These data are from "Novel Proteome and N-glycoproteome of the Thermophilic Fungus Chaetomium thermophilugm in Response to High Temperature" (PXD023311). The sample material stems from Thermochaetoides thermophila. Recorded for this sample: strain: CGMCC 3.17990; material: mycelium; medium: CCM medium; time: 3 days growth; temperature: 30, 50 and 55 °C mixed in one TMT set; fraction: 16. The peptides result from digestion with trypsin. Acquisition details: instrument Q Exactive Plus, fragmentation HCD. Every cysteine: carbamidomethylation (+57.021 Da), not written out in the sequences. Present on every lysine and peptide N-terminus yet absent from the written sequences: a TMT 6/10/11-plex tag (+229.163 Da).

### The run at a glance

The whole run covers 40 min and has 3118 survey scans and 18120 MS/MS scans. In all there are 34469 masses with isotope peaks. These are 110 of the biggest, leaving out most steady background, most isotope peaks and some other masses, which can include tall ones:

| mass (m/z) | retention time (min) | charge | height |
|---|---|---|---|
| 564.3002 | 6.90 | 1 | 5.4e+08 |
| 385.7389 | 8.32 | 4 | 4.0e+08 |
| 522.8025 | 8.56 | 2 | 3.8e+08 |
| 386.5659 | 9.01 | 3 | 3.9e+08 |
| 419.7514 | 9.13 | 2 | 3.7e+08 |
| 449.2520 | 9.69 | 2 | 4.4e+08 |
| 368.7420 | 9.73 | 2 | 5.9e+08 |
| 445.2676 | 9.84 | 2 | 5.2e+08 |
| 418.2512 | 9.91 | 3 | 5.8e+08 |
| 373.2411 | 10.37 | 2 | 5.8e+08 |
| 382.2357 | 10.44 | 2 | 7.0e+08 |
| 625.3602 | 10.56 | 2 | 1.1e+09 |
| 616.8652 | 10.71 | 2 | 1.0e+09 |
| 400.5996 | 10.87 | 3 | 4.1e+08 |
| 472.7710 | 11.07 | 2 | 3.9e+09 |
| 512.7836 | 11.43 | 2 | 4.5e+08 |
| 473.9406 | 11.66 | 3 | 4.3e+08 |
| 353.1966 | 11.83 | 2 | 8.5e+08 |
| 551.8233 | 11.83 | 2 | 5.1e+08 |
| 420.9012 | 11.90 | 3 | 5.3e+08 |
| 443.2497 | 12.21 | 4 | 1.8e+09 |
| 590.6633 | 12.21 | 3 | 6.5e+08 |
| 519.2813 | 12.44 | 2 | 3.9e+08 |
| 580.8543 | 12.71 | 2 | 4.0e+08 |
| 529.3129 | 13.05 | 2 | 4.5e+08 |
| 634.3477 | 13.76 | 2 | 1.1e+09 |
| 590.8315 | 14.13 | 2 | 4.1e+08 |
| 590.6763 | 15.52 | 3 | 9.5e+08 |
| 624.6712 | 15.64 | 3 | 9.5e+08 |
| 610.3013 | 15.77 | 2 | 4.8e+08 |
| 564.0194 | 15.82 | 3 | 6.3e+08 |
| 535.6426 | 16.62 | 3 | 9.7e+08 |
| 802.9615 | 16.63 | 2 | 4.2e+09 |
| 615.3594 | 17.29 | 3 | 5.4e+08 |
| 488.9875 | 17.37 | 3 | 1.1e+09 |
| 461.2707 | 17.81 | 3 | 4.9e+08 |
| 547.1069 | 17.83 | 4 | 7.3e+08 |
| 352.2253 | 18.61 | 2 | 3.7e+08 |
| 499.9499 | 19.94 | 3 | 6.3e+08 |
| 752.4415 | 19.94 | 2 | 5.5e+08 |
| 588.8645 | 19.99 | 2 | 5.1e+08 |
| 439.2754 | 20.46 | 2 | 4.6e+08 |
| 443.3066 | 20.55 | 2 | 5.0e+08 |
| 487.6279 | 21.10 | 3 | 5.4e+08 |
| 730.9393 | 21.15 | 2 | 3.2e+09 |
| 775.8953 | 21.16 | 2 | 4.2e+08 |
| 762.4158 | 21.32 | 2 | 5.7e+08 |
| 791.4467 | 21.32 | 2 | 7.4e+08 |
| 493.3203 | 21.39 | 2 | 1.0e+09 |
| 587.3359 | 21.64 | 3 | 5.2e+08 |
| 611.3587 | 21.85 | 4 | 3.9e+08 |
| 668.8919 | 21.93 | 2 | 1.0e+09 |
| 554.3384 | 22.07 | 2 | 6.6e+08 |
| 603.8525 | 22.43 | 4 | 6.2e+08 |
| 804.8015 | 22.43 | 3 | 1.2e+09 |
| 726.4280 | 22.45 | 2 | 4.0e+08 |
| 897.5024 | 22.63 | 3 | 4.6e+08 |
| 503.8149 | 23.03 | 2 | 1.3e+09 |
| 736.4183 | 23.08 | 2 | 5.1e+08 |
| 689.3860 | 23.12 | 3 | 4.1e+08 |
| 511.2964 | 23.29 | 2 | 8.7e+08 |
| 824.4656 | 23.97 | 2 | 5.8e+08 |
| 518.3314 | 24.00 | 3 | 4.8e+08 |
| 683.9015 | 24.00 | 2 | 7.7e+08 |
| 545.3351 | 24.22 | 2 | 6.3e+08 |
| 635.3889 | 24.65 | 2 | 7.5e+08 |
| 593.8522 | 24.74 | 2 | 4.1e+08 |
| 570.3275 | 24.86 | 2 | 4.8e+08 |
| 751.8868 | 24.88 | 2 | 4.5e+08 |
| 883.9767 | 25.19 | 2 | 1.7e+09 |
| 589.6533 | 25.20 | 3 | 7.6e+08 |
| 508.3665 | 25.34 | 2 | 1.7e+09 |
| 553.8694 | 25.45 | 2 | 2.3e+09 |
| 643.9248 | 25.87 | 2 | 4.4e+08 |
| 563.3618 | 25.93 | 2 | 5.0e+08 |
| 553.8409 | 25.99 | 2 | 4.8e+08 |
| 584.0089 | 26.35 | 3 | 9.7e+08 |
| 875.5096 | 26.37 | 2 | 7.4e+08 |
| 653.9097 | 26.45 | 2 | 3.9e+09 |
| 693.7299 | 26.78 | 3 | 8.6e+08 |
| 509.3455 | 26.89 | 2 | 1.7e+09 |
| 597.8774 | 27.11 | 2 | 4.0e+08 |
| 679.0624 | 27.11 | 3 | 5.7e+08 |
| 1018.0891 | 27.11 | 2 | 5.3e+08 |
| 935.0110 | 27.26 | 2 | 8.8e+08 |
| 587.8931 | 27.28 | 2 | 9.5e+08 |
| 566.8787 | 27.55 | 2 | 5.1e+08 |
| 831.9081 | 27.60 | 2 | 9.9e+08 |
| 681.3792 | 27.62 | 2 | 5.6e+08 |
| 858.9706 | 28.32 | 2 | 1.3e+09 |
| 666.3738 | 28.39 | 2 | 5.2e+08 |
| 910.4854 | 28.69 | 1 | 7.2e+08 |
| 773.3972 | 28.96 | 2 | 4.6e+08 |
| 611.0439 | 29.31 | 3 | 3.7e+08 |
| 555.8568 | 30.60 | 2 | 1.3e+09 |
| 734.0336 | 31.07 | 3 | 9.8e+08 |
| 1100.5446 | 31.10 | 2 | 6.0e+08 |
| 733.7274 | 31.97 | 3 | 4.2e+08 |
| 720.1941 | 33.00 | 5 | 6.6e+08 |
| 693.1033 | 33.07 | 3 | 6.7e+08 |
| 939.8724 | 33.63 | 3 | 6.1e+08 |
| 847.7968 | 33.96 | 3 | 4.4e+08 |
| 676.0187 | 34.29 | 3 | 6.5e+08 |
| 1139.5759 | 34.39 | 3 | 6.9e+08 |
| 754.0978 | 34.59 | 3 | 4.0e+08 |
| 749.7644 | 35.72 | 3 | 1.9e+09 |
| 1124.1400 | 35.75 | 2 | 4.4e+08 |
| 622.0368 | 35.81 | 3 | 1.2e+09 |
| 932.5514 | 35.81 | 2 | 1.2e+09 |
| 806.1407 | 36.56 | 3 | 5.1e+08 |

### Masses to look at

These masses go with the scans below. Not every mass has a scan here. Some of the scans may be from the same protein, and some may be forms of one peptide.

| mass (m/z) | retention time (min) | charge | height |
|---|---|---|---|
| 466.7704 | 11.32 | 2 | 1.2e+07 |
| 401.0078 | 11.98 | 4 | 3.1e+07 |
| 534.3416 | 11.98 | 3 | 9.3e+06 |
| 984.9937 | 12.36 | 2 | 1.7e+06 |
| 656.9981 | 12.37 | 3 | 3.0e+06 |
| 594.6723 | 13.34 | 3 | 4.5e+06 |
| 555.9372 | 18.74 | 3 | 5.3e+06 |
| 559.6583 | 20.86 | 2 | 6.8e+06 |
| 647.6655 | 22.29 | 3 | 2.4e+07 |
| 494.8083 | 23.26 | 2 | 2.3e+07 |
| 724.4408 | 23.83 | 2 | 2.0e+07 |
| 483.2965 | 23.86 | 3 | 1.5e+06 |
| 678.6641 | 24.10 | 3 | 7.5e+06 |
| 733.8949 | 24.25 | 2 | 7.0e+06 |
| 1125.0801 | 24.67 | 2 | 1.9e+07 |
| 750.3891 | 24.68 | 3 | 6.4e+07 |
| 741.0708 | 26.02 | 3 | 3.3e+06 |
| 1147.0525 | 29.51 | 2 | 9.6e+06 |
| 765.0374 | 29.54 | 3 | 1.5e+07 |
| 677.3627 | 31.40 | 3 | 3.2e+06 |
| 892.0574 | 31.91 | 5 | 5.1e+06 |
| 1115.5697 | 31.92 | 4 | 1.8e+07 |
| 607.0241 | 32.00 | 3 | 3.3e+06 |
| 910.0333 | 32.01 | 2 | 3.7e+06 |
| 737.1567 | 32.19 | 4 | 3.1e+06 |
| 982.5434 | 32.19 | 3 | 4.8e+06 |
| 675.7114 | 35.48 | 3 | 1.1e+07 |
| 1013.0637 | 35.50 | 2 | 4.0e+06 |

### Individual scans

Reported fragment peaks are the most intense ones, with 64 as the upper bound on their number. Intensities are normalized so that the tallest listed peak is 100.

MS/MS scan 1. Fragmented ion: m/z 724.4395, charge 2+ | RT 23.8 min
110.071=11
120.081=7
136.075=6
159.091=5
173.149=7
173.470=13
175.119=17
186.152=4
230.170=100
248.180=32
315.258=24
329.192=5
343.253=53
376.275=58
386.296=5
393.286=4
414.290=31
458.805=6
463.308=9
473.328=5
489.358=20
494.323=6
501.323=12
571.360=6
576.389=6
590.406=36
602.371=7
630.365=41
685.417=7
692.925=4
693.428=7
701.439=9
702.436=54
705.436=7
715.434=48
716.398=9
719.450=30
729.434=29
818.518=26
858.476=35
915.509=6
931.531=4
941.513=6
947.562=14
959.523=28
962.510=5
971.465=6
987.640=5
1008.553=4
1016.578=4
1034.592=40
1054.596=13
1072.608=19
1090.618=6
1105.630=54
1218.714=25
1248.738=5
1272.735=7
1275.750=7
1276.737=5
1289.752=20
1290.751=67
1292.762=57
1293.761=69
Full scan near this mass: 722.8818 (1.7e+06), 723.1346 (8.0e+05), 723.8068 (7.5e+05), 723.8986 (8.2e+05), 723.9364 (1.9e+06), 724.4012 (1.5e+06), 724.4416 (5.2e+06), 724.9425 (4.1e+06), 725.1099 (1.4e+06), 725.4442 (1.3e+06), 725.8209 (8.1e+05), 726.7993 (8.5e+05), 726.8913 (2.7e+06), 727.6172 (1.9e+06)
Proposed peptide: LASEVETLK
ID confidence: 0.99
Source protein: Coronin (CTHT_0070970, G0SFI7, Chaetomium thermophilum)
Assigned peaks: tag ion (230.170); y1+ (376.275); y8+ (1105.630); b1+ (343.253); parent-H2O++ (715.434); b4+ (630.365); y7+ (1034.592); y3+ (590.406); b6+ (858.476); b2+ (414.290); y4+ (719.450); b5+ (729.434); b7+ (959.523); y5+ (818.518); a1+ (315.258); y2+ (489.358); b8+ (1072.608); y6+ (947.562); b8-H2O+ (1054.596); b3+ (501.323); y4-H2O+ (701.439); a4+ (602.371); b7-H2O+ (941.513); a2+ (386.296); a3+ (473.328); y7-H2O+ (1016.578); a7+ (931.531)

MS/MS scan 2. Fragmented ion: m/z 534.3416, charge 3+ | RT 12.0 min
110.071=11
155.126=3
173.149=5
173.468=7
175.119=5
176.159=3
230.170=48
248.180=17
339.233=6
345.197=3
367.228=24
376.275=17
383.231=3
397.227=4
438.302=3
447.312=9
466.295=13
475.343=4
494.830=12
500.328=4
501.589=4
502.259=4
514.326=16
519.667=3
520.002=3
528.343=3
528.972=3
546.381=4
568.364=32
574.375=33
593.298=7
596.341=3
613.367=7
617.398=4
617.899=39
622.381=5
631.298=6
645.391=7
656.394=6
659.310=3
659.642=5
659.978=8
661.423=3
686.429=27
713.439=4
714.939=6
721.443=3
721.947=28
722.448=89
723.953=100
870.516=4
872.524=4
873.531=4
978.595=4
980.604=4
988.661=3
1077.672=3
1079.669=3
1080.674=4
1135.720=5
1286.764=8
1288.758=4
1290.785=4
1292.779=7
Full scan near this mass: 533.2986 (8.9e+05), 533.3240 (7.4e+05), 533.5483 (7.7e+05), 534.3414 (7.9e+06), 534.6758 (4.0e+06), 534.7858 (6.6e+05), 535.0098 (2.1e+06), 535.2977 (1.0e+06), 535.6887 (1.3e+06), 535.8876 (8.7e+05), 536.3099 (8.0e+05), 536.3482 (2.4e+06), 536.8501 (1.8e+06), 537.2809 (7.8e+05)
Proposed peptide: HVFGKPTK
ID confidence: 0.98
Source protein: Coronin (CTHT_0070970, G0SFI7, Chaetomium thermophilum)
Assigned peaks: tag ion (230.170); y7++ (617.899); y3+ (574.375); y6++ (568.364); b1+ (367.228); y1+ (376.275); b5++ (514.326); b2+ (466.295); y5++ (494.830); imm H (110.071); b3+ (613.367); a1+ (339.233); y6+ (1135.720); parent-H2O+++ (528.343); y5+ (988.661); a2+ (438.302); internal-VFGK (661.423)

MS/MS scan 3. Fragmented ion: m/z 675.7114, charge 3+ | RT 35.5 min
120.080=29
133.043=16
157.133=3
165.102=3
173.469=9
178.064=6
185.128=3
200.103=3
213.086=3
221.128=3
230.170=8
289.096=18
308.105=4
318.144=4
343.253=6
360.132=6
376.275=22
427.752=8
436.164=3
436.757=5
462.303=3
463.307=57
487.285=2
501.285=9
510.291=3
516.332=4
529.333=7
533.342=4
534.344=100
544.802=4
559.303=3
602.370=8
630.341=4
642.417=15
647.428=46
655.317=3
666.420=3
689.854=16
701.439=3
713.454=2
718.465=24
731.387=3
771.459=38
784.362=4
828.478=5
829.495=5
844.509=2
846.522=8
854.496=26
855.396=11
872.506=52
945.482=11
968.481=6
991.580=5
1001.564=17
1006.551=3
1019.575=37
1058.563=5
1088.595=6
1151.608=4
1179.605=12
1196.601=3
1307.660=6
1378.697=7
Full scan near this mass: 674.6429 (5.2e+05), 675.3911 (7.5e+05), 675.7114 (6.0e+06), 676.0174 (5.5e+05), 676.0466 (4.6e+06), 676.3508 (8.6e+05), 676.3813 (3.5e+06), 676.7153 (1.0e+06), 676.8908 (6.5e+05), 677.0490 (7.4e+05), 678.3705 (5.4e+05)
Proposed peptide: IWLETFCQAIASK
ID confidence: 0.99
Source protein: Phenol 2-monooxygenase-like protein (CTHT_0053520, G0SDZ2, Chaetomium thermophilum)
Assigned peaks: y3+ (534.344); y2+ (463.307); b5+ (872.506); y4+ (647.428); b4+ (771.459); b6+ (1019.575); imm F (120.080); b5-H2O+ (854.496); y5+ (718.465); y1+ (376.275); internal-CQ (289.096); b6-H2O+ (1001.564); imm C(cam) (133.043); b3+ (642.417); b7+ (1179.605); tag ion (230.170); y6+ (846.522); b2+ (529.333); b9+ (1378.697); b1+ (343.253); internal-CQA (360.132); b8+ (1307.660); a6+ (991.580); y6-NH3+ (829.495); y3-H2O+ (516.332); a7+ (1151.608); internal-FC (308.105); internal-AI (185.128); y7+ (1006.551); internal-AI-CO (157.133); y5-NH3+ (701.439); internal-QA (200.103); internal-FCQ (436.164); a5+ (844.509)

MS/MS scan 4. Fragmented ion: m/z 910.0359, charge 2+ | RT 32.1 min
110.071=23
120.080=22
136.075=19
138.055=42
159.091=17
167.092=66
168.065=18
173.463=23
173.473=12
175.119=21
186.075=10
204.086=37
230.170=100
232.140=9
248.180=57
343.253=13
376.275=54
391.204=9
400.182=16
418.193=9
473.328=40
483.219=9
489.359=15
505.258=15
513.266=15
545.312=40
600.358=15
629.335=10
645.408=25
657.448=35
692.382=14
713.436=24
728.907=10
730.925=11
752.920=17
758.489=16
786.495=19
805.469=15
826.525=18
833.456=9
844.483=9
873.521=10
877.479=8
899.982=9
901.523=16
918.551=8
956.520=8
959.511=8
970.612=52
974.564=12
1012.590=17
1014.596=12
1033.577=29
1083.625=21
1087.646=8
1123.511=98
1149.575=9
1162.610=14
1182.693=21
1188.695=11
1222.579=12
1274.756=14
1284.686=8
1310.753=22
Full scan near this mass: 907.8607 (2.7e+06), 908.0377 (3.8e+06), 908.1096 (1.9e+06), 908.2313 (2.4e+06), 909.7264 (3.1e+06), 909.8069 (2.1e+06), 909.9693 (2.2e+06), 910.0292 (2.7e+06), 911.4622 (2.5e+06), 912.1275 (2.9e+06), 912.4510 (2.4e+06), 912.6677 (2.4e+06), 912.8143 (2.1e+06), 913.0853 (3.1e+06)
Proposed peptide: TVN(deam)FLLDEPAIK
ID confidence: 0.98
Source protein: methylmalonate-semialdehyde dehydrogenase (CoA acylating) (CTHT_0053600, G0SBH5, Chaetomium thermophilum)
Assigned peaks: tag ion (230.170); y1+ (376.275); b3+ (545.312); y4+ (657.448); b7+ (1033.577); imm F (120.080); y5+ (786.495); y6+ (901.523); b5+ (805.469); y2+ (489.359); y9+ (1274.756); b4+ (692.382); b8+ (1162.610); y7+ (1014.596); b6+ (918.551)

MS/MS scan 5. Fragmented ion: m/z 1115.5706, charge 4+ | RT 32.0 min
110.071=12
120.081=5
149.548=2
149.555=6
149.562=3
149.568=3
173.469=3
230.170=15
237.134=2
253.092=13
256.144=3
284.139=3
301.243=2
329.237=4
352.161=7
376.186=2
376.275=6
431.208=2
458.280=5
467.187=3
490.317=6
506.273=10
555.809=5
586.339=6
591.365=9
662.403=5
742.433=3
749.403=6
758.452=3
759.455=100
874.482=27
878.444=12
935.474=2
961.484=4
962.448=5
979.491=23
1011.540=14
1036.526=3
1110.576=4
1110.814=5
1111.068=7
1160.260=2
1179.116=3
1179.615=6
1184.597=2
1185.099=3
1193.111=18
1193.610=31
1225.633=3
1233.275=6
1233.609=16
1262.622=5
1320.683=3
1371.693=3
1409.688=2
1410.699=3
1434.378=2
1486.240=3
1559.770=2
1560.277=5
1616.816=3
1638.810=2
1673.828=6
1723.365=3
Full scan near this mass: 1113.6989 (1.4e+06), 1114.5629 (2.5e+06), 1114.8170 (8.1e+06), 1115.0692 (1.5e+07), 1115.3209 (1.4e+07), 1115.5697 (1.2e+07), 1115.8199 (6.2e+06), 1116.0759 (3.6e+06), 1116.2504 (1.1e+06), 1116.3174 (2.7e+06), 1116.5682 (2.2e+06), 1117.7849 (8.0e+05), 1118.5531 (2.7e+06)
Proposed peptide: VEQYETPWFIDNEFKPSATTEFIDVHDPATNK as its M+3 isotope
ID confidence: 0.99
Source protein: methylmalonate-semialdehyde dehydrogenase (CoA acylating) (CTHT_0053600, G0SBH5, Chaetomium thermophilum)
Assigned peaks: y5+ (759.455); y27+++ (1193.610); y6+ (874.482); b6+ (979.491); b15++ (1193.111); b27+++ M+1 (1233.609); tag ion (230.170); y7+ (1011.540); internal-HD (253.092); imm H (110.071); b5+ (878.444); y7++ (506.273); y3+ (591.365); internal-DVH (352.161); b3+ (586.339); b27+++ (1233.275); y2+ (490.317); b4+ (749.403); b24++ (1673.828); y1+ (376.275); y8++ (555.809); b22++ M+1 (1560.277); b2+ (458.280); imm F (120.081); b8+ (1262.622); y4+ (662.403); b6-H2O+ (961.484); b1+ (329.237); y9+ (1225.633); internal-DVHD (467.187); y17++ (1036.526); b21++ (1486.240); b15-NH3++ M+1 (1185.099); b9+ M+1 (1410.699); internal-PW (284.139); y5-NH3+ (742.433); b25++ (1723.365); internal-PW-CO (256.144); y15-H2O++ (935.474); internal-VH (237.134); internal-FID (376.186); internal-PWF (431.208); b9+ (1409.688); b15-NH3++ (1184.597); b22++ (1559.770); a1+ (301.243)

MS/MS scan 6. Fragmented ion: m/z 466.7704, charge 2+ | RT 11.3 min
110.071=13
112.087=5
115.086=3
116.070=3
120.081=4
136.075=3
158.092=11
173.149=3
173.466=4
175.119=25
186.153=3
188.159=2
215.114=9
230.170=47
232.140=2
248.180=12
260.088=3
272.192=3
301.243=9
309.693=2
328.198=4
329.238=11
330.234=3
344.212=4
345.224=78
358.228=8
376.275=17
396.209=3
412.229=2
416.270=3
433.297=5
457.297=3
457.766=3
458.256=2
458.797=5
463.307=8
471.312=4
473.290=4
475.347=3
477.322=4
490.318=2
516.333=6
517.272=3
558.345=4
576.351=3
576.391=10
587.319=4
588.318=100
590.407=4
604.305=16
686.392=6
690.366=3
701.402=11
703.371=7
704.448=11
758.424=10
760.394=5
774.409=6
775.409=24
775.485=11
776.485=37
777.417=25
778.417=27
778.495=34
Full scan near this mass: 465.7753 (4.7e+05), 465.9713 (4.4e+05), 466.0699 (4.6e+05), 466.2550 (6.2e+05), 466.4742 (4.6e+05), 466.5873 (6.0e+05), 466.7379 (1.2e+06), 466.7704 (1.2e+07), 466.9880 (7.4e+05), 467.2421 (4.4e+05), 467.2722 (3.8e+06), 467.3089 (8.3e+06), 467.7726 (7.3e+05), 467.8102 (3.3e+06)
Proposed peptide: VSGDLGR
ID confidence: 0.99
Source protein: NADH dehydrogenase (Ubiquinone)-like protein (CTHT_0048740, G0SB35, Chaetomium thermophilum)
Assigned peaks: b4+ (588.318); y3+ (345.224); tag ion (230.170); y1+ (175.119); y6+ (604.305); b1+ (329.238); y1-NH3+ (158.092); b5+ (701.402); b6+ (758.424); a1+ (301.243); y2-NH3+ (215.114); imm R-NH3 (112.087); y3-NH3+ (328.198); b3+ (473.290); b2+ (416.270); parent-H2O++ (457.766); y5+ (517.272); internal-SGD (260.088); y2+ (232.140); parent-NH3++ (458.256)

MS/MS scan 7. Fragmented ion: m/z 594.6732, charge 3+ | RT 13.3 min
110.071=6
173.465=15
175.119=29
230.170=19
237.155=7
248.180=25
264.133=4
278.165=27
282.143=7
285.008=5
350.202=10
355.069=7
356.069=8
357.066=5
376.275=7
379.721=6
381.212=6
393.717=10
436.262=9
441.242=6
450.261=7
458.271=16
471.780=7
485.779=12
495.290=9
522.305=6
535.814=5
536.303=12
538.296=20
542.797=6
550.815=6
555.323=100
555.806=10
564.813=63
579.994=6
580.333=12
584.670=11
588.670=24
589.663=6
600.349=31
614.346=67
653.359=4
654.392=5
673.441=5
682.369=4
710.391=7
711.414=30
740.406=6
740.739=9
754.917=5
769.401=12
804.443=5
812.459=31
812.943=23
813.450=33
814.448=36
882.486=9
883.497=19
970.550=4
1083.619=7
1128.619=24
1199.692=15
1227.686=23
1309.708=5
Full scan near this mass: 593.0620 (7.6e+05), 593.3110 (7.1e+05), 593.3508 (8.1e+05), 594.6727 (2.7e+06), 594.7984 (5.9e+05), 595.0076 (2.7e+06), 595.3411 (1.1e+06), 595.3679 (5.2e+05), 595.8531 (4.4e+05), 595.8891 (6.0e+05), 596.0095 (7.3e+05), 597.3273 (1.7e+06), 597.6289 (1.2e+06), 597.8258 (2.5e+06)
Proposed peptide: SRPESLATGVPPSVR
ID confidence: 0.99
Source protein: Coronin (CTHT_0070970, G0SFI7, Chaetomium thermophilum)
Assigned peaks: y5+ (555.323); b10++ (614.346); b9++ (564.813); y8+ (812.459); y7+ (711.414); y1+ (175.119); y5++ (278.165); b9+ (1128.619); parent-H2O+++ (588.670); b10+ (1227.686); y5-NH3+ (538.296); tag ion (230.170); y9+ (883.497); y4+ (458.271); a10+ (1199.692); b7++ (485.779); b8++ (536.303); b5-NH3+ (769.401); b4++ (350.202); b5++ (393.717); b9-H2O++ (555.806); b6-NH3+ (882.486); y11+ (1083.619); b2++ (237.155); b6++ (450.261); internal-PPS (282.143); y4-NH3+ (441.242); internal-VPPS (381.212); y13+ (1309.708); b13++ (754.917); y6+ (654.392); b14++ (804.443); b4-NH3+ (682.369); internal-PPS-H2O (264.133); b7+ (970.550)

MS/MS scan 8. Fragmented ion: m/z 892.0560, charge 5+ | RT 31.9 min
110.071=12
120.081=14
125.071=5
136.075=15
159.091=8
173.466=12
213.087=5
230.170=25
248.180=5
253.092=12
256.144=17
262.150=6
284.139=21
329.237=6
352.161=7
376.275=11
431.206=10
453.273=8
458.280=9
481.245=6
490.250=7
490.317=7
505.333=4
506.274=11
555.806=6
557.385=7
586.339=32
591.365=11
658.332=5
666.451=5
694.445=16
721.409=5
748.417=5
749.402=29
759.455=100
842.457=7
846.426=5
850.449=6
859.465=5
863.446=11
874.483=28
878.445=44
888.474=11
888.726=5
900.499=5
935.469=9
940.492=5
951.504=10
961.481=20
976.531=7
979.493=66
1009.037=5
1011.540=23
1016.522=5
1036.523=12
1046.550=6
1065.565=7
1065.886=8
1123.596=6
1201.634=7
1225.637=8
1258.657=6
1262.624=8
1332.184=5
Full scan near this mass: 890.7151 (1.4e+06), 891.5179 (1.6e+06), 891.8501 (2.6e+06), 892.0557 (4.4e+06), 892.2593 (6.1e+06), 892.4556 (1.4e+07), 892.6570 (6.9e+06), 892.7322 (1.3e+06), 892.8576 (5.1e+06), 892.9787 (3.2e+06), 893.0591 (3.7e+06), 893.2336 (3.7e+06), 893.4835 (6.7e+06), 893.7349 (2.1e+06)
Proposed peptide: VEQYETPWFIDNEFKPSATTEFIDVHDPATNK
ID confidence: 0.99
Source protein: methylmalonate-semialdehyde dehydrogenase (CoA acylating) (CTHT_0053600, G0SBH5, Chaetomium thermophilum)
Assigned peaks: y5+ (759.455); b6+ (979.493); b5+ (878.445); b3+ (586.339); b4+ (749.402); y6+ (874.483); tag ion (230.170); y7+ (1011.540); internal-PW (284.139); b6-H2O+ (961.481); internal-PW-CO (256.144); imm Y (136.075); imm F (120.081); internal-HD (253.092); y17++ (1036.523); imm H (110.071); y7++ (506.274); y1+ (376.275); y3+ (591.365); a6+ (951.504); internal-PWF (431.206); b2+ (458.280); y9+ (1225.637); b8+ (1262.624); imm W (159.091); internal-DVH (352.161); y2+ (490.317); y8++ (555.806); a5+ (850.449); b1+ (329.237); internal-NEFK (748.417); y21+++ (940.492); y23+++ (1016.522); y19+++ (859.465); a4+ (721.409); internal-DP (213.087); internal-FK (505.333)

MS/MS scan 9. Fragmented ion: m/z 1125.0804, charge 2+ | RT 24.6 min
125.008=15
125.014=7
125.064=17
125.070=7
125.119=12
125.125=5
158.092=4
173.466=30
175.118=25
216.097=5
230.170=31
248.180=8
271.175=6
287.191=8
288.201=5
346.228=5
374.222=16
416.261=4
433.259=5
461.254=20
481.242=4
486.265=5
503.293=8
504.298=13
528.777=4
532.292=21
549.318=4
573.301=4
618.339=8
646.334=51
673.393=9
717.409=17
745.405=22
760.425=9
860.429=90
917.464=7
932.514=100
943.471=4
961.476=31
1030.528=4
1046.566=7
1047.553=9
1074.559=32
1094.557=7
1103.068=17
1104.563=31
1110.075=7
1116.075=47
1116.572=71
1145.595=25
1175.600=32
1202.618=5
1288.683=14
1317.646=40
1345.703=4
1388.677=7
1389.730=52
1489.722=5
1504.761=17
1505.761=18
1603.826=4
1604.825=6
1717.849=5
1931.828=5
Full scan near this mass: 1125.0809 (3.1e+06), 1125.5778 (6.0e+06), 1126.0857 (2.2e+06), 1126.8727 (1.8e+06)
Proposed peptide: GSSANVDTLAGDATSGISQIR
ID confidence: 0.99
Source protein: Pyrroloquinoline quinone-dependent pyranose dehydrogenase beta-propeller domain-containing protein (CTHT_0041120, G0SA61, Chaetomium thermophilum)
Assigned peaks: y9+ (932.514); b7+ (860.429); parent-NH3++ (1116.572); y14+ (1389.730); b5+ (646.334); parent-H2O++ (1116.075); b12+ (1317.646); b9+ (1074.559); y12+ (1175.600); b8+ (961.476); tag ion (230.170); y11+ (1104.563); b10+ (1145.595); y1+ (175.118); b6+ (745.405); b4+ (532.292); b3+ (461.254); y15+ M+1 (1505.761); y15+ (1504.761); a6+ (717.409); b2+ (374.222); y13+ (1288.683); a4+ (504.298); y6+ (673.393); y7+ (760.425); b1+ (287.191); y4+ (503.293); a5+ (618.339); b13+ (1388.677); a9+ (1046.566); y16+ M+1 (1604.825); y2-NH3+ (271.175); b11+ (1202.618); b14+ (1489.722); internal-SQ (216.097); y4-NH3+ (486.265); y2+ (288.201); a3+ (433.259); a2+ (346.228); b8-H2O+ (943.471); y3+ (416.261); y16+ (1603.826); y1-NH3+ (158.092)

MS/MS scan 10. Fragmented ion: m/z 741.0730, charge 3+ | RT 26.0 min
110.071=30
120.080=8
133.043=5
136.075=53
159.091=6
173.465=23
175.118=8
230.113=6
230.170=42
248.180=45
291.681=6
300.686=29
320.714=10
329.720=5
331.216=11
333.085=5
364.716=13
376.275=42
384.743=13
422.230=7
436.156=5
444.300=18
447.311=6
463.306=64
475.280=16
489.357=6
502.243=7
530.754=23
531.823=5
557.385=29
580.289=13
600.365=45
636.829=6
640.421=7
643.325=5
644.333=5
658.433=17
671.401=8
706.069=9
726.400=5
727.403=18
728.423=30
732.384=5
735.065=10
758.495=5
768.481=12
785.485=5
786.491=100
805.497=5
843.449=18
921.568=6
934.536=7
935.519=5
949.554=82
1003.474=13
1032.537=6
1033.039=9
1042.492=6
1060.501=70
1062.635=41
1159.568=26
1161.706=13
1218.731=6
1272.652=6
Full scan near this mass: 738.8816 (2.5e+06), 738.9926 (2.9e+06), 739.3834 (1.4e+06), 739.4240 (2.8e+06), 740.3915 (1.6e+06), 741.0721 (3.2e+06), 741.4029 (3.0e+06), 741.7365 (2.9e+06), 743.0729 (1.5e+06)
Proposed peptide: TILTQYLVGCDGAHSK
ID confidence: 0.99
Source protein: Phenol 2-monooxygenase-like protein (CTHT_0053520, G0SDZ2, Chaetomium thermophilum)
Assigned peaks: b5+ (786.491); b6+ (949.554); y8+ (1060.501); y2+ (463.306); imm Y (136.075); y3+ (600.365); tag ion (230.170); y1+ (376.275); b7+ (1062.635); y5+ (728.423); imm H (110.071); y3++ (300.686); b3+ (557.385); y9+ (1159.568); y8++ (530.754); y6+ (843.449); b2+ (444.300); b4+ (658.433); b8+ (1161.706); y5++ (364.716); y7+ (1003.474); y9++ (580.289); b5-H2O+ (768.481); b1+ (331.216); parent-H2O+++ (735.065); y4+ (671.401); y7++ (502.243); b4-H2O+ (640.421); y6++ (422.230); y10++ (636.829); b9+ (1218.731); y3-H2O++ (291.681); y8-H2O+ (1042.492); y10+ (1272.652); internal-TQ (230.113); internal-GCD (333.085); imm C(cam) (133.043); a5+ (758.495)

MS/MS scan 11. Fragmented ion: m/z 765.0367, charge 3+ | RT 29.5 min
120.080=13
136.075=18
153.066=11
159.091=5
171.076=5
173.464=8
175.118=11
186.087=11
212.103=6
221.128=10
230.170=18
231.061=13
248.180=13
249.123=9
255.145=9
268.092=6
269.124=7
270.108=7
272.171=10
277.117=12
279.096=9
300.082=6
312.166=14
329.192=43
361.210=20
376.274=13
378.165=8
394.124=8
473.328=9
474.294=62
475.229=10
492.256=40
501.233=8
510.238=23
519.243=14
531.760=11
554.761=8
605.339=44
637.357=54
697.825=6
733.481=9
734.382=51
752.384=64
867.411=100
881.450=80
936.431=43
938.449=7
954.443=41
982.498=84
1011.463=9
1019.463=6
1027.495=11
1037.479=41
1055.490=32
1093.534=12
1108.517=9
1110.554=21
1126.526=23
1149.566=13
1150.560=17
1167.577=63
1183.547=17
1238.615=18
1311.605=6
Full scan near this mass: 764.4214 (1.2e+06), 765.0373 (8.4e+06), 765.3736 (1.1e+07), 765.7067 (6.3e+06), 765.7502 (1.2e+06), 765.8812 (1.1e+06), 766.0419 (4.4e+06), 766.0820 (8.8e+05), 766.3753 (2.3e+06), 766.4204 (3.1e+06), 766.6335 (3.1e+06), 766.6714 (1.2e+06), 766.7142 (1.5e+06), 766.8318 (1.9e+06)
Proposed peptide: MLYDDSTAGQTFELYGPR
ID confidence: 0.99
Source protein: NADH dehydrogenase (Ubiquinone)-like protein (CTHT_0048740, G0SB35, Chaetomium thermophilum)
Assigned peaks: b5+ (867.411); y8+ (982.498); y7+ (881.450); b4+ (752.384); y10+ (1167.577); b2+ (474.294); b3+ (637.357); y6+ (734.382); y5+ (605.339); b6-H2O+ (936.431); y3+ (329.192); b6+ (954.443); b7-H2O+ (1037.479); y4+ (492.256); b7+ (1055.490); b8+ (1126.526); y9+ (1110.554); b1+ (361.210); y11+ (1238.615); imm Y (136.075); tag ion (230.170); b9+ (1183.547); y10-NH3+ (1150.560); y3-NH3+ (312.166); imm F (120.080); internal-DD (231.061); y10-H2O+ (1149.566); internal-FE (277.117); y9-NH3+ (1093.534); internal-GQ (186.087); y1+ (175.118); a7+ (1027.495); y4-NH3+ (475.229); y2+ (272.171); internal-TF-CO (221.128); y2-NH3+ (255.145); b8-H2O+ (1108.517); internal-TF (249.123); internal-YD (279.096); internal-TFE (378.165); internal-YDD (394.124); b10+ (1311.605)

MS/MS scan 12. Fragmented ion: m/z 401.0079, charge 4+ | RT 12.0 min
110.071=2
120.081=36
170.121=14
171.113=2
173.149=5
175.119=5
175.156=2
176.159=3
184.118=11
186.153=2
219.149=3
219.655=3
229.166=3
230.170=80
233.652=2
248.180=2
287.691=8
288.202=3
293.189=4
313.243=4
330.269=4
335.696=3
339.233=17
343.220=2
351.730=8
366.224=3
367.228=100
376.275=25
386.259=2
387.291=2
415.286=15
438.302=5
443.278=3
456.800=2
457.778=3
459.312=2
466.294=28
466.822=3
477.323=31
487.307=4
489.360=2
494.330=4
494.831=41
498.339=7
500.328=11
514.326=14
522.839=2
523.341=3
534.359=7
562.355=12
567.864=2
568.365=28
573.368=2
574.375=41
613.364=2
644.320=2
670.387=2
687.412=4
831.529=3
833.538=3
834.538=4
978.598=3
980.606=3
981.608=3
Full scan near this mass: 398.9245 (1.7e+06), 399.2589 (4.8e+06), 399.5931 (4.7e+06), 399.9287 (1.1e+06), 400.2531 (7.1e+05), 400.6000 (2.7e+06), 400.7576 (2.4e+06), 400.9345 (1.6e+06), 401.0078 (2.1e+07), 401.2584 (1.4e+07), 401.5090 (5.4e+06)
The same neutral mass as scan 2, at another charge and at about the same time. The peaks in common include scan 2's b1+, b2+, b3+, b5++, y1+, y3+, y5++ and y6++.
Proposed peptide: HVFGKPTK
ID confidence: 0.99
Source protein: Coronin (CTHT_0070970, G0SFI7, Chaetomium thermophilum)
Assigned peaks: b1+ (367.228); tag ion (230.170); y3+ (574.375); y5++ (494.831); imm F (120.081); y2+ (477.323); b2+ (466.294); y6++ (568.365); y1+ (376.275); a1+ (339.233); internal-GK (415.286); b5++ (514.326); internal-FGK (562.355); b1++ (184.118); y3++ (287.691); a2+ (438.302); b4++ (335.696); internal-GK-CO (387.291); b5+++ (343.220); b2++ (233.652); y2-H2O+ (459.312); imm H (110.071); b3+ (613.364); b4+ (670.387)

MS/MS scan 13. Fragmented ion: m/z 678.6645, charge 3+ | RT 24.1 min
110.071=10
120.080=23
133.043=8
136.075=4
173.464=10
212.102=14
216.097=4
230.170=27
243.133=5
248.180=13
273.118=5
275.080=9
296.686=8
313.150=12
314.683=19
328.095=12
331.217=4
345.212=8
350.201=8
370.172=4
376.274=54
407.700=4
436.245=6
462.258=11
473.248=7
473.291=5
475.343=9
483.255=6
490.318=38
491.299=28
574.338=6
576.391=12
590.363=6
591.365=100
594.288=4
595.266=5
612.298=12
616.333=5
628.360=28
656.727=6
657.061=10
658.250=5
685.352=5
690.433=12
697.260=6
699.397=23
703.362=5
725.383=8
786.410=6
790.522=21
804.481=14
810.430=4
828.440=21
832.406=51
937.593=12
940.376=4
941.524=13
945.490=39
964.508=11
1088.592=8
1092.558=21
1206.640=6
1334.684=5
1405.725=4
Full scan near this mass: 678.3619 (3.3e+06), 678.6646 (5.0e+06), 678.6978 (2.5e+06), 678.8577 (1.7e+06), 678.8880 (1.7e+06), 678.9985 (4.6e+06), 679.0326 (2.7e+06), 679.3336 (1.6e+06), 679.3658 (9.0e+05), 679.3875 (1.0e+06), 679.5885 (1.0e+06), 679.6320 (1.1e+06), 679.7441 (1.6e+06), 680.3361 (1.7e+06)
Proposed peptide: unassigned
Several fragments fit a peptide of similar m/z: TMPGSEIFLEAHDK (3+, m/z 678.36): y1+ (376.274); b2+ (462.258); y2+ (491.299); b4+ (616.333); y3+ (628.360); y4+ (699.397); b5+ (703.362); y5+ (828.440); b6+ (832.406); y6+ (941.524); b7+ (945.490); y7+ (1088.592); b8+ (1092.558); b10+ (1334.684); b11+ (1405.725)

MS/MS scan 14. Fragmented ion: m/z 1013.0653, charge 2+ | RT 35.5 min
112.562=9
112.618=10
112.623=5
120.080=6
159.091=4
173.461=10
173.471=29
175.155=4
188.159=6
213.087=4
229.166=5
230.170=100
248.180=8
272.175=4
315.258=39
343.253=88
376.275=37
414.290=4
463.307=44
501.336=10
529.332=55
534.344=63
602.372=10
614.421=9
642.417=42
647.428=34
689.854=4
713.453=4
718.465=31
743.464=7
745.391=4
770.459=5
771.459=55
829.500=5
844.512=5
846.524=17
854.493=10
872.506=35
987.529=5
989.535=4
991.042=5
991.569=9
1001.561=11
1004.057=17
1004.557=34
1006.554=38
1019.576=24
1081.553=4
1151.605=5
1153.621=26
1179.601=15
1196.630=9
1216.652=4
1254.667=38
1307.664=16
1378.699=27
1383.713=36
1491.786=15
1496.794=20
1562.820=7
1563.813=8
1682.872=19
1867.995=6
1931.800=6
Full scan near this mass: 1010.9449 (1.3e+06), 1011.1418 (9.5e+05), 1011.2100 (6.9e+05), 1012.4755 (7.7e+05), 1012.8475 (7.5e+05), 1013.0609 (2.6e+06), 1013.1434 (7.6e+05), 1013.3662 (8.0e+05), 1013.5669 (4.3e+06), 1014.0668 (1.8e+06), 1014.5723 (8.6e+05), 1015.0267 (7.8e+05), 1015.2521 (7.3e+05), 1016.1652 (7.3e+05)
Same neutral mass as scan 3, in a different charge state and at about the same time. Shared peaks include scan 3's b9+, y1+, y2+, y3+, y4+, y5+, y6+ and y7+.
Proposed peptide: IWLETFCQAIASK
ID confidence: 0.99
Source protein: Phenol 2-monooxygenase-like protein (CTHT_0053520, G0SDZ2, Chaetomium thermophilum)
Assigned peaks: tag ion (230.170); b1+ (343.253); y3+ (534.344); b4+ (771.459); b2+ (529.332); y2+ (463.307); b3+ (642.417); a1+ (315.258); y9+ (1254.667); y7+ (1006.554); y1+ (376.275); y10+ (1383.713); b5+ (872.506); y4+ (647.428); parent-NH3++ (1004.557); y5+ (718.465); b9+ (1378.699); y8+ (1153.621); b6+ (1019.576); y11+ (1496.794); y12+ (1682.872); parent-H2O++ (1004.057); y6+ (846.524); b8+ (1307.664); b10+ (1491.786); b7+ (1179.601); b6-H2O+ (1001.561); b5-H2O+ (854.493); a2+ (501.336); a3+ (614.421); b11+ M+1 (1563.813); b11+ (1562.820); a4+ (743.464); imm F (120.080); y6-NH3+ (829.500); a7+ (1151.605); a5+ (844.512); imm W (159.091); y7-NH3+ (989.535)

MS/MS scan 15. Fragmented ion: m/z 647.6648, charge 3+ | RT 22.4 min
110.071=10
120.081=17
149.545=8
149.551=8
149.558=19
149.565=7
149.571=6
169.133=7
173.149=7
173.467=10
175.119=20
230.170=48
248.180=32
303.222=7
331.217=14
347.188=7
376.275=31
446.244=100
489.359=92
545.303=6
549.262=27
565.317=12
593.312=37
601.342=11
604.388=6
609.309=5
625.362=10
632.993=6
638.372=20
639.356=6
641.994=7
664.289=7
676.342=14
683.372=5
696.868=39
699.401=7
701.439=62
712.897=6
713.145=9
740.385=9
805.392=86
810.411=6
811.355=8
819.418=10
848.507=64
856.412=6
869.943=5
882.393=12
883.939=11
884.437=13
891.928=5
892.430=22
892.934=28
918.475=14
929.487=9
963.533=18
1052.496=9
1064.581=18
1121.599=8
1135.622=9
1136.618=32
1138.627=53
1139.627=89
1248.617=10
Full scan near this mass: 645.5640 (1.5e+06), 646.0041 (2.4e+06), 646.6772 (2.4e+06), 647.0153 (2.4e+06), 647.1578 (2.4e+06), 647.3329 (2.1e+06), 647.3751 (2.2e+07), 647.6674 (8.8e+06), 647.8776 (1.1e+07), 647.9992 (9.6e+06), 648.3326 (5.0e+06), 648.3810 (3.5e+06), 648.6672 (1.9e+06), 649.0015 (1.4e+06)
Proposed peptide: CFRPVGLAFDSTGER
ID confidence: 0.99
Source protein: Pyrroloquinoline quinone-dependent pyranose dehydrogenase beta-propeller domain-containing protein (CTHT_0041120, G0SA61, Chaetomium thermophilum)
Assigned peaks: tag ion (230.170); b10++ (696.868); y5+ (549.262); y1+ (175.119); imm F (120.081); b3-NH3+ (676.342); b14++ M+1 (884.437); y8+ (882.393); b14++ (883.939); b13++ (819.418); y12+ (1248.617); b6-NH3+ (929.487); y10+ (1052.496); b11++ (740.385); y7+ (811.355); y6+ (664.289); b3++ (347.188); parent-NH3+++ (641.994); b9++ (639.356); b13-H2O++ (810.411)

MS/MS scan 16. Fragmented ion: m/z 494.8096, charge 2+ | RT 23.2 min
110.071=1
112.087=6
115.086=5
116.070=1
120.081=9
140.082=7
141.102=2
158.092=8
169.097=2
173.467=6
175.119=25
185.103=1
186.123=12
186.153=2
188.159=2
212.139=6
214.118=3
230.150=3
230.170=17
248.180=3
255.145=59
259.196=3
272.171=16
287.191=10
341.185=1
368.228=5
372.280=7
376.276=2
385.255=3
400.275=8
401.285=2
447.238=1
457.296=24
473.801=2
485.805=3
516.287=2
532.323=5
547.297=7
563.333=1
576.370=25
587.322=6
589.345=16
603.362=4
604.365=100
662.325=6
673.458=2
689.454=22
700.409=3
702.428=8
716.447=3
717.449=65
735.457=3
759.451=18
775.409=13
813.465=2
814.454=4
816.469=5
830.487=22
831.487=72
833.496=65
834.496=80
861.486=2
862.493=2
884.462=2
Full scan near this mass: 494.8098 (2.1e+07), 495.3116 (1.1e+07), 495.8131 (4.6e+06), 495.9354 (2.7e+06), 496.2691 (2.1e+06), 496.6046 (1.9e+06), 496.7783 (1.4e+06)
Proposed peptide: GIGFLPR
ID confidence: 0.90
Close rivals: GLGFLPR 0.10
Source protein: Coronin (CTHT_0070970, G0SFI7, Chaetomium thermophilum)
Assigned peaks (best match): b4+ (604.365); b5+ (717.449); y2-NH3+ (255.145); a4+ (576.370); y1+ (175.119); b3+ (457.296); a5+ (689.454); tag ion (230.170); y5+ (589.345); y2+ (272.171); b1+ (287.191); imm F (120.081); b2+ (400.275); y1-NH3+ (158.092); y6+ (702.428); a2+ (372.280); imm R-NH3 (112.087); y3-NH3+ (368.228); y4+ (532.323); y3+ (385.255); parent-H2O++ (485.805); a1+ (259.196)

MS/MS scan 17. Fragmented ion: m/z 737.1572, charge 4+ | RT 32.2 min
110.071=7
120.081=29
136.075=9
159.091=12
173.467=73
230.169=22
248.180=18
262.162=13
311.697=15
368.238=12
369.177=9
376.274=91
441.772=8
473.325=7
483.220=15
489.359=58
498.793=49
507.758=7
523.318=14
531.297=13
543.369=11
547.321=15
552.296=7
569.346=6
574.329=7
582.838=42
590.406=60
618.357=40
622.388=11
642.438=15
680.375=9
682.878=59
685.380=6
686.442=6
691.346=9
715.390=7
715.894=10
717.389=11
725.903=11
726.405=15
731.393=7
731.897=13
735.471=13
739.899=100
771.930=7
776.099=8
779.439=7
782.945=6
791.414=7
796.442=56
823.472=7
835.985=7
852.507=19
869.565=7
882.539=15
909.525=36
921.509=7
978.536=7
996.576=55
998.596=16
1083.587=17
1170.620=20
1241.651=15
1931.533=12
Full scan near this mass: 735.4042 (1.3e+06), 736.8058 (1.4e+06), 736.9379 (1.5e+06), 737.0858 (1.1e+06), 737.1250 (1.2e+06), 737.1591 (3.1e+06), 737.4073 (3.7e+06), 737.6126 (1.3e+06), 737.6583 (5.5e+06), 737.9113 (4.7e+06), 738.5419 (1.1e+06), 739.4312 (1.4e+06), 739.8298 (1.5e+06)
Proposed peptide: VGHVLFNPAAENILASSSGDFTLK
ID confidence: 0.99
Source protein: Coronin (CTHT_0070970, G0SFI7, Chaetomium thermophilum)
Assigned peaks: b12++ (739.899); y1+ (376.274); y3+ (590.406); b11++ (682.878); y2+ (489.359); b13++ (796.442); b7+ (996.576); b7++ (498.793); b9++ (582.838); b10++ (618.357); y6+ (909.525); imm F (120.081); tag ion (230.169); y9+ (1170.620); y5+ (852.507); y8+ (1083.587); b4++ (311.697); y12-NH3++ M+1 (726.405); b6+ (882.539); internal-PAAEN (483.220); b8++ (547.321); y10+ (1241.651); b3+ (523.318); b3++ (262.162); b12-NH3++ M+1 (731.897); b5+ (735.471); b5++ (368.238); b4+ (622.388); y12-NH3++ (725.903); internal-PAAE (369.177); b6++ (441.772); b12-NH3++ (731.393); y7-H2O+ (978.536); imm H (110.071); b9-NH3++ (574.329)

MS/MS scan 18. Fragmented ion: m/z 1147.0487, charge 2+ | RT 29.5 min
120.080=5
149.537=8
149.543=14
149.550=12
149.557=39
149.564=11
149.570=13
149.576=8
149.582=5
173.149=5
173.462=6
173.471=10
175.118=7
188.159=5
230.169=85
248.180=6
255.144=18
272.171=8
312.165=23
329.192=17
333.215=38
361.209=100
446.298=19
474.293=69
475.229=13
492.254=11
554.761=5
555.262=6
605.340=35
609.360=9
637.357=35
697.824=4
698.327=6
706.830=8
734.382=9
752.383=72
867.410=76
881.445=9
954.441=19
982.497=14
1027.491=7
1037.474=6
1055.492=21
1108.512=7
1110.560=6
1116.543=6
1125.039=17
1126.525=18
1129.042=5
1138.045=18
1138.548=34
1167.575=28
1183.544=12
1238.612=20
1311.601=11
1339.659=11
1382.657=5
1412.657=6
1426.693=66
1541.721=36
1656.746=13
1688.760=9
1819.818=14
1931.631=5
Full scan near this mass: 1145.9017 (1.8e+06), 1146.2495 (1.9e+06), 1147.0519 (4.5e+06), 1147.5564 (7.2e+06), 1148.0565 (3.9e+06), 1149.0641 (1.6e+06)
Same neutral mass as scan 11, in a different charge state and at about the same time. Recurring here: that scan's y4+, y5+, y6+, y7+, y8+, y9+, y10+ and y11+.
Proposed peptide: MLYDDSTAGQTFELYGPR
ID confidence: 0.99
Source protein: NADH dehydrogenase (Ubiquinone)-like protein (CTHT_0048740, G0SB35, Chaetomium thermophilum)
Assigned peaks: b1+ (361.209); tag ion (230.169); b5+ (867.410); b4+ (752.383); b2+ (474.293); y13+ (1426.693); a1+ (333.215); y14+ (1541.721); y5+ (605.340); b3+ (637.357); parent-H2O++ M+1 (1138.548); y10+ (1167.575); y3-NH3+ (312.165); b7+ (1055.492); y11+ (1238.612); b6+ (954.441); a2+ (446.298); b8+ (1126.525); parent-H2O++ (1138.045); y2-NH3+ (255.144); y3+ (329.192); y8+ (982.497); y16+ (1819.818); y15+ (1656.746); y4-NH3+ (475.229); b9+ (1183.544); y4+ (492.254); y12+ (1339.659); b10+ (1311.601); y7+ (881.445); a3+ (609.360); y6+ (734.382); b13+ (1688.760); y2+ (272.171); a7+ (1027.491); b8-H2O+ (1108.512); y1+ (175.118); b7-H2O+ (1037.474); b11+ (1412.657); y9+ (1110.560); imm F (120.080)

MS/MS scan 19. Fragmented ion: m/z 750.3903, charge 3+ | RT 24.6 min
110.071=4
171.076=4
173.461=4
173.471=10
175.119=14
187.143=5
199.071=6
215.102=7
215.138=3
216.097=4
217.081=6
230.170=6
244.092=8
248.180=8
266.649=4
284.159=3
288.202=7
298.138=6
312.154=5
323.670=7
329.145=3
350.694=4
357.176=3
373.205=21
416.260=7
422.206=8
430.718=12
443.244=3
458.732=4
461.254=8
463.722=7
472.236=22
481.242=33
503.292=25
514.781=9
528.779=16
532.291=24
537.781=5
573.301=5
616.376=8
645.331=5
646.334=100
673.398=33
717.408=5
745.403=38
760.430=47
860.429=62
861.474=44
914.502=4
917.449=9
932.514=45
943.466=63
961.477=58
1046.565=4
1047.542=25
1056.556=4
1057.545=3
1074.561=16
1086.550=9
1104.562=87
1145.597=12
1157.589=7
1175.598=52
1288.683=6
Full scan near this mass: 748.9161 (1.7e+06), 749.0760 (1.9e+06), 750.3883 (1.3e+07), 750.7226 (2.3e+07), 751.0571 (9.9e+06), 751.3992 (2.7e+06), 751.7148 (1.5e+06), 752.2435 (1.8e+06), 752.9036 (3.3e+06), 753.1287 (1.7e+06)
The same neutral mass as scan 9, in a different charge state and at about the same time. Recurring here: scan 9's y3+, y4+, y6+, y7+, y9+, y11+, y12+ and y13+.
Proposed peptide: GSSANVDTLAGDATSGISQIR
ID confidence: 0.99
Source protein: Pyrroloquinoline quinone-dependent pyranose dehydrogenase beta-propeller domain-containing protein (CTHT_0041120, G0SA61, Chaetomium thermophilum)
Assigned peaks: b5+ (646.334); y11+ (1104.562); b8-H2O+ (943.466); b7+ (860.429); b8+ (961.477); y12+ (1175.598); y7+ (760.430); y9+ (932.514); y8+ (861.474); b6+ (745.403); y6+ (673.398); y4+ (503.292); y10+ (1047.542); b4+ (532.291); b9+ (1074.561); y1+ (175.119); b10+ (1145.597); y11-H2O+ (1086.550); y5+ (616.376); internal-AGD (244.092); b3+ (461.254); y2+ (288.202); y12-H2O+ (1157.589); internal-VD (215.102); y3+ (416.260); y13+ (1288.683); internal-DT-H2O (199.071); internal-DT (217.081); tag ion (230.170); a6+ (717.408); internal-TL-CO (187.143); y9-H2O+ (914.502); b9-H2O+ (1056.556); internal-SQ (216.097); a9+ (1046.565); b3-H2O+ (443.244); internal-NVD (329.145); internal-LAGD (357.176); internal-TL (215.138)

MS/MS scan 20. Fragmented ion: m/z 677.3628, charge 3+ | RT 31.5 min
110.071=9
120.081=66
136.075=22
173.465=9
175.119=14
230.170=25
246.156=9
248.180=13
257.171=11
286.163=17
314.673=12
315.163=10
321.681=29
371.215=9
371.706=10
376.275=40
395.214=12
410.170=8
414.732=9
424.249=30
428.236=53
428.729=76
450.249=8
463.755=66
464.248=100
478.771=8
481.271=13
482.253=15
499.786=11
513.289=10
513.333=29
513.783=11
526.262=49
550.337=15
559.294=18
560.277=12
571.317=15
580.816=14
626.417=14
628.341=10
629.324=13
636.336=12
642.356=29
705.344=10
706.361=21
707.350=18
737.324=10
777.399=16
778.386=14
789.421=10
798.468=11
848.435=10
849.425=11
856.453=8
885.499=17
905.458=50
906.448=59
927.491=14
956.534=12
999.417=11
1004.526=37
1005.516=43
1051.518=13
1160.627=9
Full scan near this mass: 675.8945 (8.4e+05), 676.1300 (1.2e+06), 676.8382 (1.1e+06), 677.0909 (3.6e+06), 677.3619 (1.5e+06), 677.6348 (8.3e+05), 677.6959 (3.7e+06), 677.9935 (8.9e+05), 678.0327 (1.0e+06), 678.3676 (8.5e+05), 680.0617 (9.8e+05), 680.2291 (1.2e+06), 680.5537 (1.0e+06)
Proposed peptide: NHFLN(deam)AVVGAAFGAAGQR
ID confidence: 0.55
Close rivals: N(deam)HFLNAVVGAAFGAAGQR 0.40
Source protein: methylmalonate-semialdehyde dehydrogenase (CoA acylating) (CTHT_0053600, G0SBH5, Chaetomium thermophilum)
Assigned peaks (best match): b6++ (464.248); b5++ (428.729); imm F (120.081); y10+ (905.458); y11+ (1004.526); tag ion (230.170); y7+ (706.361); y6+ (559.294); y8+ (777.399); b6+ (927.491); y1+ (175.119); b2+ (481.271); b3++ (314.673); b7++ (513.783); b3+ (628.341); y9+ (848.435); b4++ (371.215); imm H (110.071); b5+ (856.453)

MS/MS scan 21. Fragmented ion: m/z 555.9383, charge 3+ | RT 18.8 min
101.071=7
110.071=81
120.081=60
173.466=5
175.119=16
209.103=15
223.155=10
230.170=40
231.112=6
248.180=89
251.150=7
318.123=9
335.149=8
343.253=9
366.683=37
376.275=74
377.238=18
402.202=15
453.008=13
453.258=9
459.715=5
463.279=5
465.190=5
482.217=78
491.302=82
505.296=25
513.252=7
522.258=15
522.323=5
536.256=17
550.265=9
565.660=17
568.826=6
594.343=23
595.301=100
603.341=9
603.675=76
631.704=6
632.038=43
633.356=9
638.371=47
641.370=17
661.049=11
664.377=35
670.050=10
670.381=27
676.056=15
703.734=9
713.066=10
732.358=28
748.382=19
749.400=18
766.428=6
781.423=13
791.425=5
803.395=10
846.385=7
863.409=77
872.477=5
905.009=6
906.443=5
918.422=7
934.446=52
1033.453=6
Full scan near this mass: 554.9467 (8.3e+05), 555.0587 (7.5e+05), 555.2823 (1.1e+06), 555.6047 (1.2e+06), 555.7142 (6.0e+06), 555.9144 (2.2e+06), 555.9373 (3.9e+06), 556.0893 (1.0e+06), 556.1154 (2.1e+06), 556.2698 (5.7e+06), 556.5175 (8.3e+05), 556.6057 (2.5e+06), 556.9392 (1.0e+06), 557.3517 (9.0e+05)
Proposed peptide: FQQDDAHIFCR
ID confidence: 0.99
Source protein: threonine--tRNA ligase (CTHT_0048800, G0SB41, Chaetomium thermophilum)
Assigned peaks: y4+ (595.301); imm H (110.071); y3+ (482.217); b5+ (863.409); imm F (120.081); b6+ (934.446); tag ion (230.170); y5++ (366.683); y5+ (732.358); b2+ (505.296); b4+ (748.382); b1+ (377.238); b7++ (536.256); y1+ (175.119); y6++ (402.202); internal-AH (209.103); internal-HI-CO (223.155); y6+ (803.395); y2-NH3+ (318.123); parent-NH3+++ (550.265); b3+ (633.356); y2+ (335.149); y7+ (918.422); imm Q (101.071); b5-NH3+ (846.385); internal-HI (251.150); y8+ (1033.453); y3-NH3+ (465.190); y7++ (459.715)

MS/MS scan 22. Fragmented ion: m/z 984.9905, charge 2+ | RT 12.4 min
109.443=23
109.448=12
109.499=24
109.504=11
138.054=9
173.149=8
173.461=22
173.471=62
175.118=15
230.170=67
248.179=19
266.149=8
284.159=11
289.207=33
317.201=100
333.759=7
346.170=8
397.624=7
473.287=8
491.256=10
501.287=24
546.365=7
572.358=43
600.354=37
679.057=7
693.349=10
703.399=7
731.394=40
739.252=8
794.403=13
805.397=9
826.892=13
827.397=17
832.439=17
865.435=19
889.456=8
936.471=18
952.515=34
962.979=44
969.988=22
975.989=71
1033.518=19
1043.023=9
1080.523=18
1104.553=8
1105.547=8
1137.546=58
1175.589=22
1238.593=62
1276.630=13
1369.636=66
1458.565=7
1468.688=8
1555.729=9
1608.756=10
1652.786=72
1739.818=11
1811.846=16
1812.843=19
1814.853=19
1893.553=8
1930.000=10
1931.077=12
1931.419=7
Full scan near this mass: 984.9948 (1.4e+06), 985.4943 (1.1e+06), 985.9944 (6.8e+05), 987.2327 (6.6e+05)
Proposed peptide: SPSVMTGGSAATTTGATSR
ID confidence: 0.99
Source protein: Uncharacterized protein (CTHT_0052600, G0SDQ3, Chaetomium thermophilum)
Assigned peaks: b1+ (317.201); y18+ (1652.786); parent-H2O++ (975.989); tag ion (230.170); y15+ (1369.636); y14+ (1238.593); y13+ (1137.546); a4+ (572.358); b5+ (731.394); b4+ (600.354); a1+ (289.207); b3+ (501.287); b11+ (1175.589); y9+ (865.435); b9+ (1033.518); y12+ (1080.523); y10+ (936.471); b6+ (832.439); y18++ M+1 (827.397); y1+ (175.118); y18++ (826.892); b12+ (1276.630); y8+ (794.403); internal-PSV (284.159); y5+ (491.256); y7+ (693.349); y17+ (1555.729); a3+ (473.287); y16+ (1468.688); b10+ M+1 (1105.547); internal-PSV-H2O (266.149); b10+ (1104.553); y3-NH3+ (346.170); b7+ (889.456); a5+ (703.399)

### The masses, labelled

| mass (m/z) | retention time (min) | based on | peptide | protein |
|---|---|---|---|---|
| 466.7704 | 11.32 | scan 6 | VSGDLGR | NADH dehydrogenase (Ubiquinone)-like protein (G0SB35) |
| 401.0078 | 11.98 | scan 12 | HVFGKPTK | Coronin (G0SFI7) |
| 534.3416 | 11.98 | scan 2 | HVFGKPTK | Coronin (G0SFI7) |
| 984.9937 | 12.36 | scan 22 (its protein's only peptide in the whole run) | SPSVMTGGSAATTTGATSR | Uncharacterized protein (G0SDQ3) (rests on one peptide) |
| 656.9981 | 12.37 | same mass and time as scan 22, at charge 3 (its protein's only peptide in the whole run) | SPSVMTGGSAATTTGATSR | Uncharacterized protein (G0SDQ3) (rests on one peptide) |
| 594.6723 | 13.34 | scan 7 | SRPESLATGVPPSVR | Coronin (G0SFI7) |
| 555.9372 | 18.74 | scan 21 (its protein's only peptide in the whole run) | FQQDDAHIFCR | threonine--tRNA ligase (G0SB41) (rests on one peptide) |
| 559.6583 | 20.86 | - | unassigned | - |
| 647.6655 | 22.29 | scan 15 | CFRPVGLAFDSTGER | Pyrroloquinoline quinone-dependent pyranose dehydrogenase beta-propeller domain-containing protein (G0SA61) |
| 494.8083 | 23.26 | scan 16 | GIGFLPR | Coronin (G0SFI7) |
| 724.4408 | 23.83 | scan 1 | LASEVETLK | Coronin (G0SFI7) |
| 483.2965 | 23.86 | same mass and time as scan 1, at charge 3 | LASEVETLK | Coronin (G0SFI7) |
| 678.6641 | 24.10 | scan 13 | unassigned | - |
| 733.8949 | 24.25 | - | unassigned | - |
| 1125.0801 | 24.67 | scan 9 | GSSANVDTLAGDATSGISQIR | Pyrroloquinoline quinone-dependent pyranose dehydrogenase beta-propeller domain-containing protein (G0SA61) |
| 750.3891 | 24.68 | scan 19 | GSSANVDTLAGDATSGISQIR | Pyrroloquinoline quinone-dependent pyranose dehydrogenase beta-propeller domain-containing protein (G0SA61) |
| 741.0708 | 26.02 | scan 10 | TILTQYLVGCDGAHSK | Phenol 2-monooxygenase-like protein (G0SDZ2) |
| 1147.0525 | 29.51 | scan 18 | MLYDDSTAGQTFELYGPR | NADH dehydrogenase (Ubiquinone)-like protein (G0SB35) |
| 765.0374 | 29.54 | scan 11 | MLYDDSTAGQTFELYGPR | NADH dehydrogenase (Ubiquinone)-like protein (G0SB35) |
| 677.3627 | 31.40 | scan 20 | NHFLN(deam)AVVGAAFGAAGQR (site uncertain) | methylmalonate-semialdehyde dehydrogenase (CoA acylating) (G0SBH5) |
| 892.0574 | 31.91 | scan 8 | VEQYETPWFIDNEFKPSATTEFIDVHDPATNK | methylmalonate-semialdehyde dehydrogenase (CoA acylating) (G0SBH5) |
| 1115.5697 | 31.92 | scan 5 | VEQYETPWFIDNEFKPSATTEFIDVHDPATNK as its M+3 isotope | methylmalonate-semialdehyde dehydrogenase (CoA acylating) (G0SBH5) |
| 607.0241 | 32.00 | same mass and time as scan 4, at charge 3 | TVN(deam)FLLDEPAIK | methylmalonate-semialdehyde dehydrogenase (CoA acylating) (G0SBH5) |
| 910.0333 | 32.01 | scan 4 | TVN(deam)FLLDEPAIK | methylmalonate-semialdehyde dehydrogenase (CoA acylating) (G0SBH5) |
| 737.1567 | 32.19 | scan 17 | VGHVLFNPAAENILASSSGDFTLK | Coronin (G0SFI7) |
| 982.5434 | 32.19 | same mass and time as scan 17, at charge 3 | VGHVLFNPAAENILASSSGDFTLK | Coronin (G0SFI7) |
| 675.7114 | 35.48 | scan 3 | IWLETFCQAIASK | Phenol 2-monooxygenase-like protein (G0SDZ2) |
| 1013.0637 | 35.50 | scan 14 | IWLETFCQAIASK | Phenol 2-monooxygenase-like protein (G0SDZ2) |

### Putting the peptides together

- Scans 1, 2, 7, 12, 16 and 17: 5 peptides of Coronin (CTHT_0070970, G0SFI7, Chaetomium thermophilum). These scans cover residues 13-20, 140-163, 319-325, 520-534 and 615-623 of its 653 residues.
- Scans 3, 10 and 14: 2 peptides of Phenol 2-monooxygenase-like protein (CTHT_0053520, G0SDZ2, Chaetomium thermophilum). These scans cover residues 228-243 and 523-535 of its 683 residues.
- Scans 4, 5, 8 and 20: 3 peptides of methylmalonate-semialdehyde dehydrogenase (CoA acylating) (CTHT_0053600, G0SBH5, Chaetomium thermophilum). These scans cover residues 89-120, 297-308 and 352-369 of its 589 residues.
- Scans 6, 11 and 18: 2 peptides of NADH dehydrogenase (Ubiquinone)-like protein (CTHT_0048740, G0SB35, Chaetomium thermophilum). These scans cover residues 92-98 and 234-251 of its 368 residues.
- Scans 9, 15 and 19: 2 peptides of Pyrroloquinoline quinone-dependent pyranose dehydrogenase beta-propeller domain-containing protein (CTHT_0041120, G0SA61, Chaetomium thermophilum). These scans cover residues 204-224 and 444-458 of its 507 residues.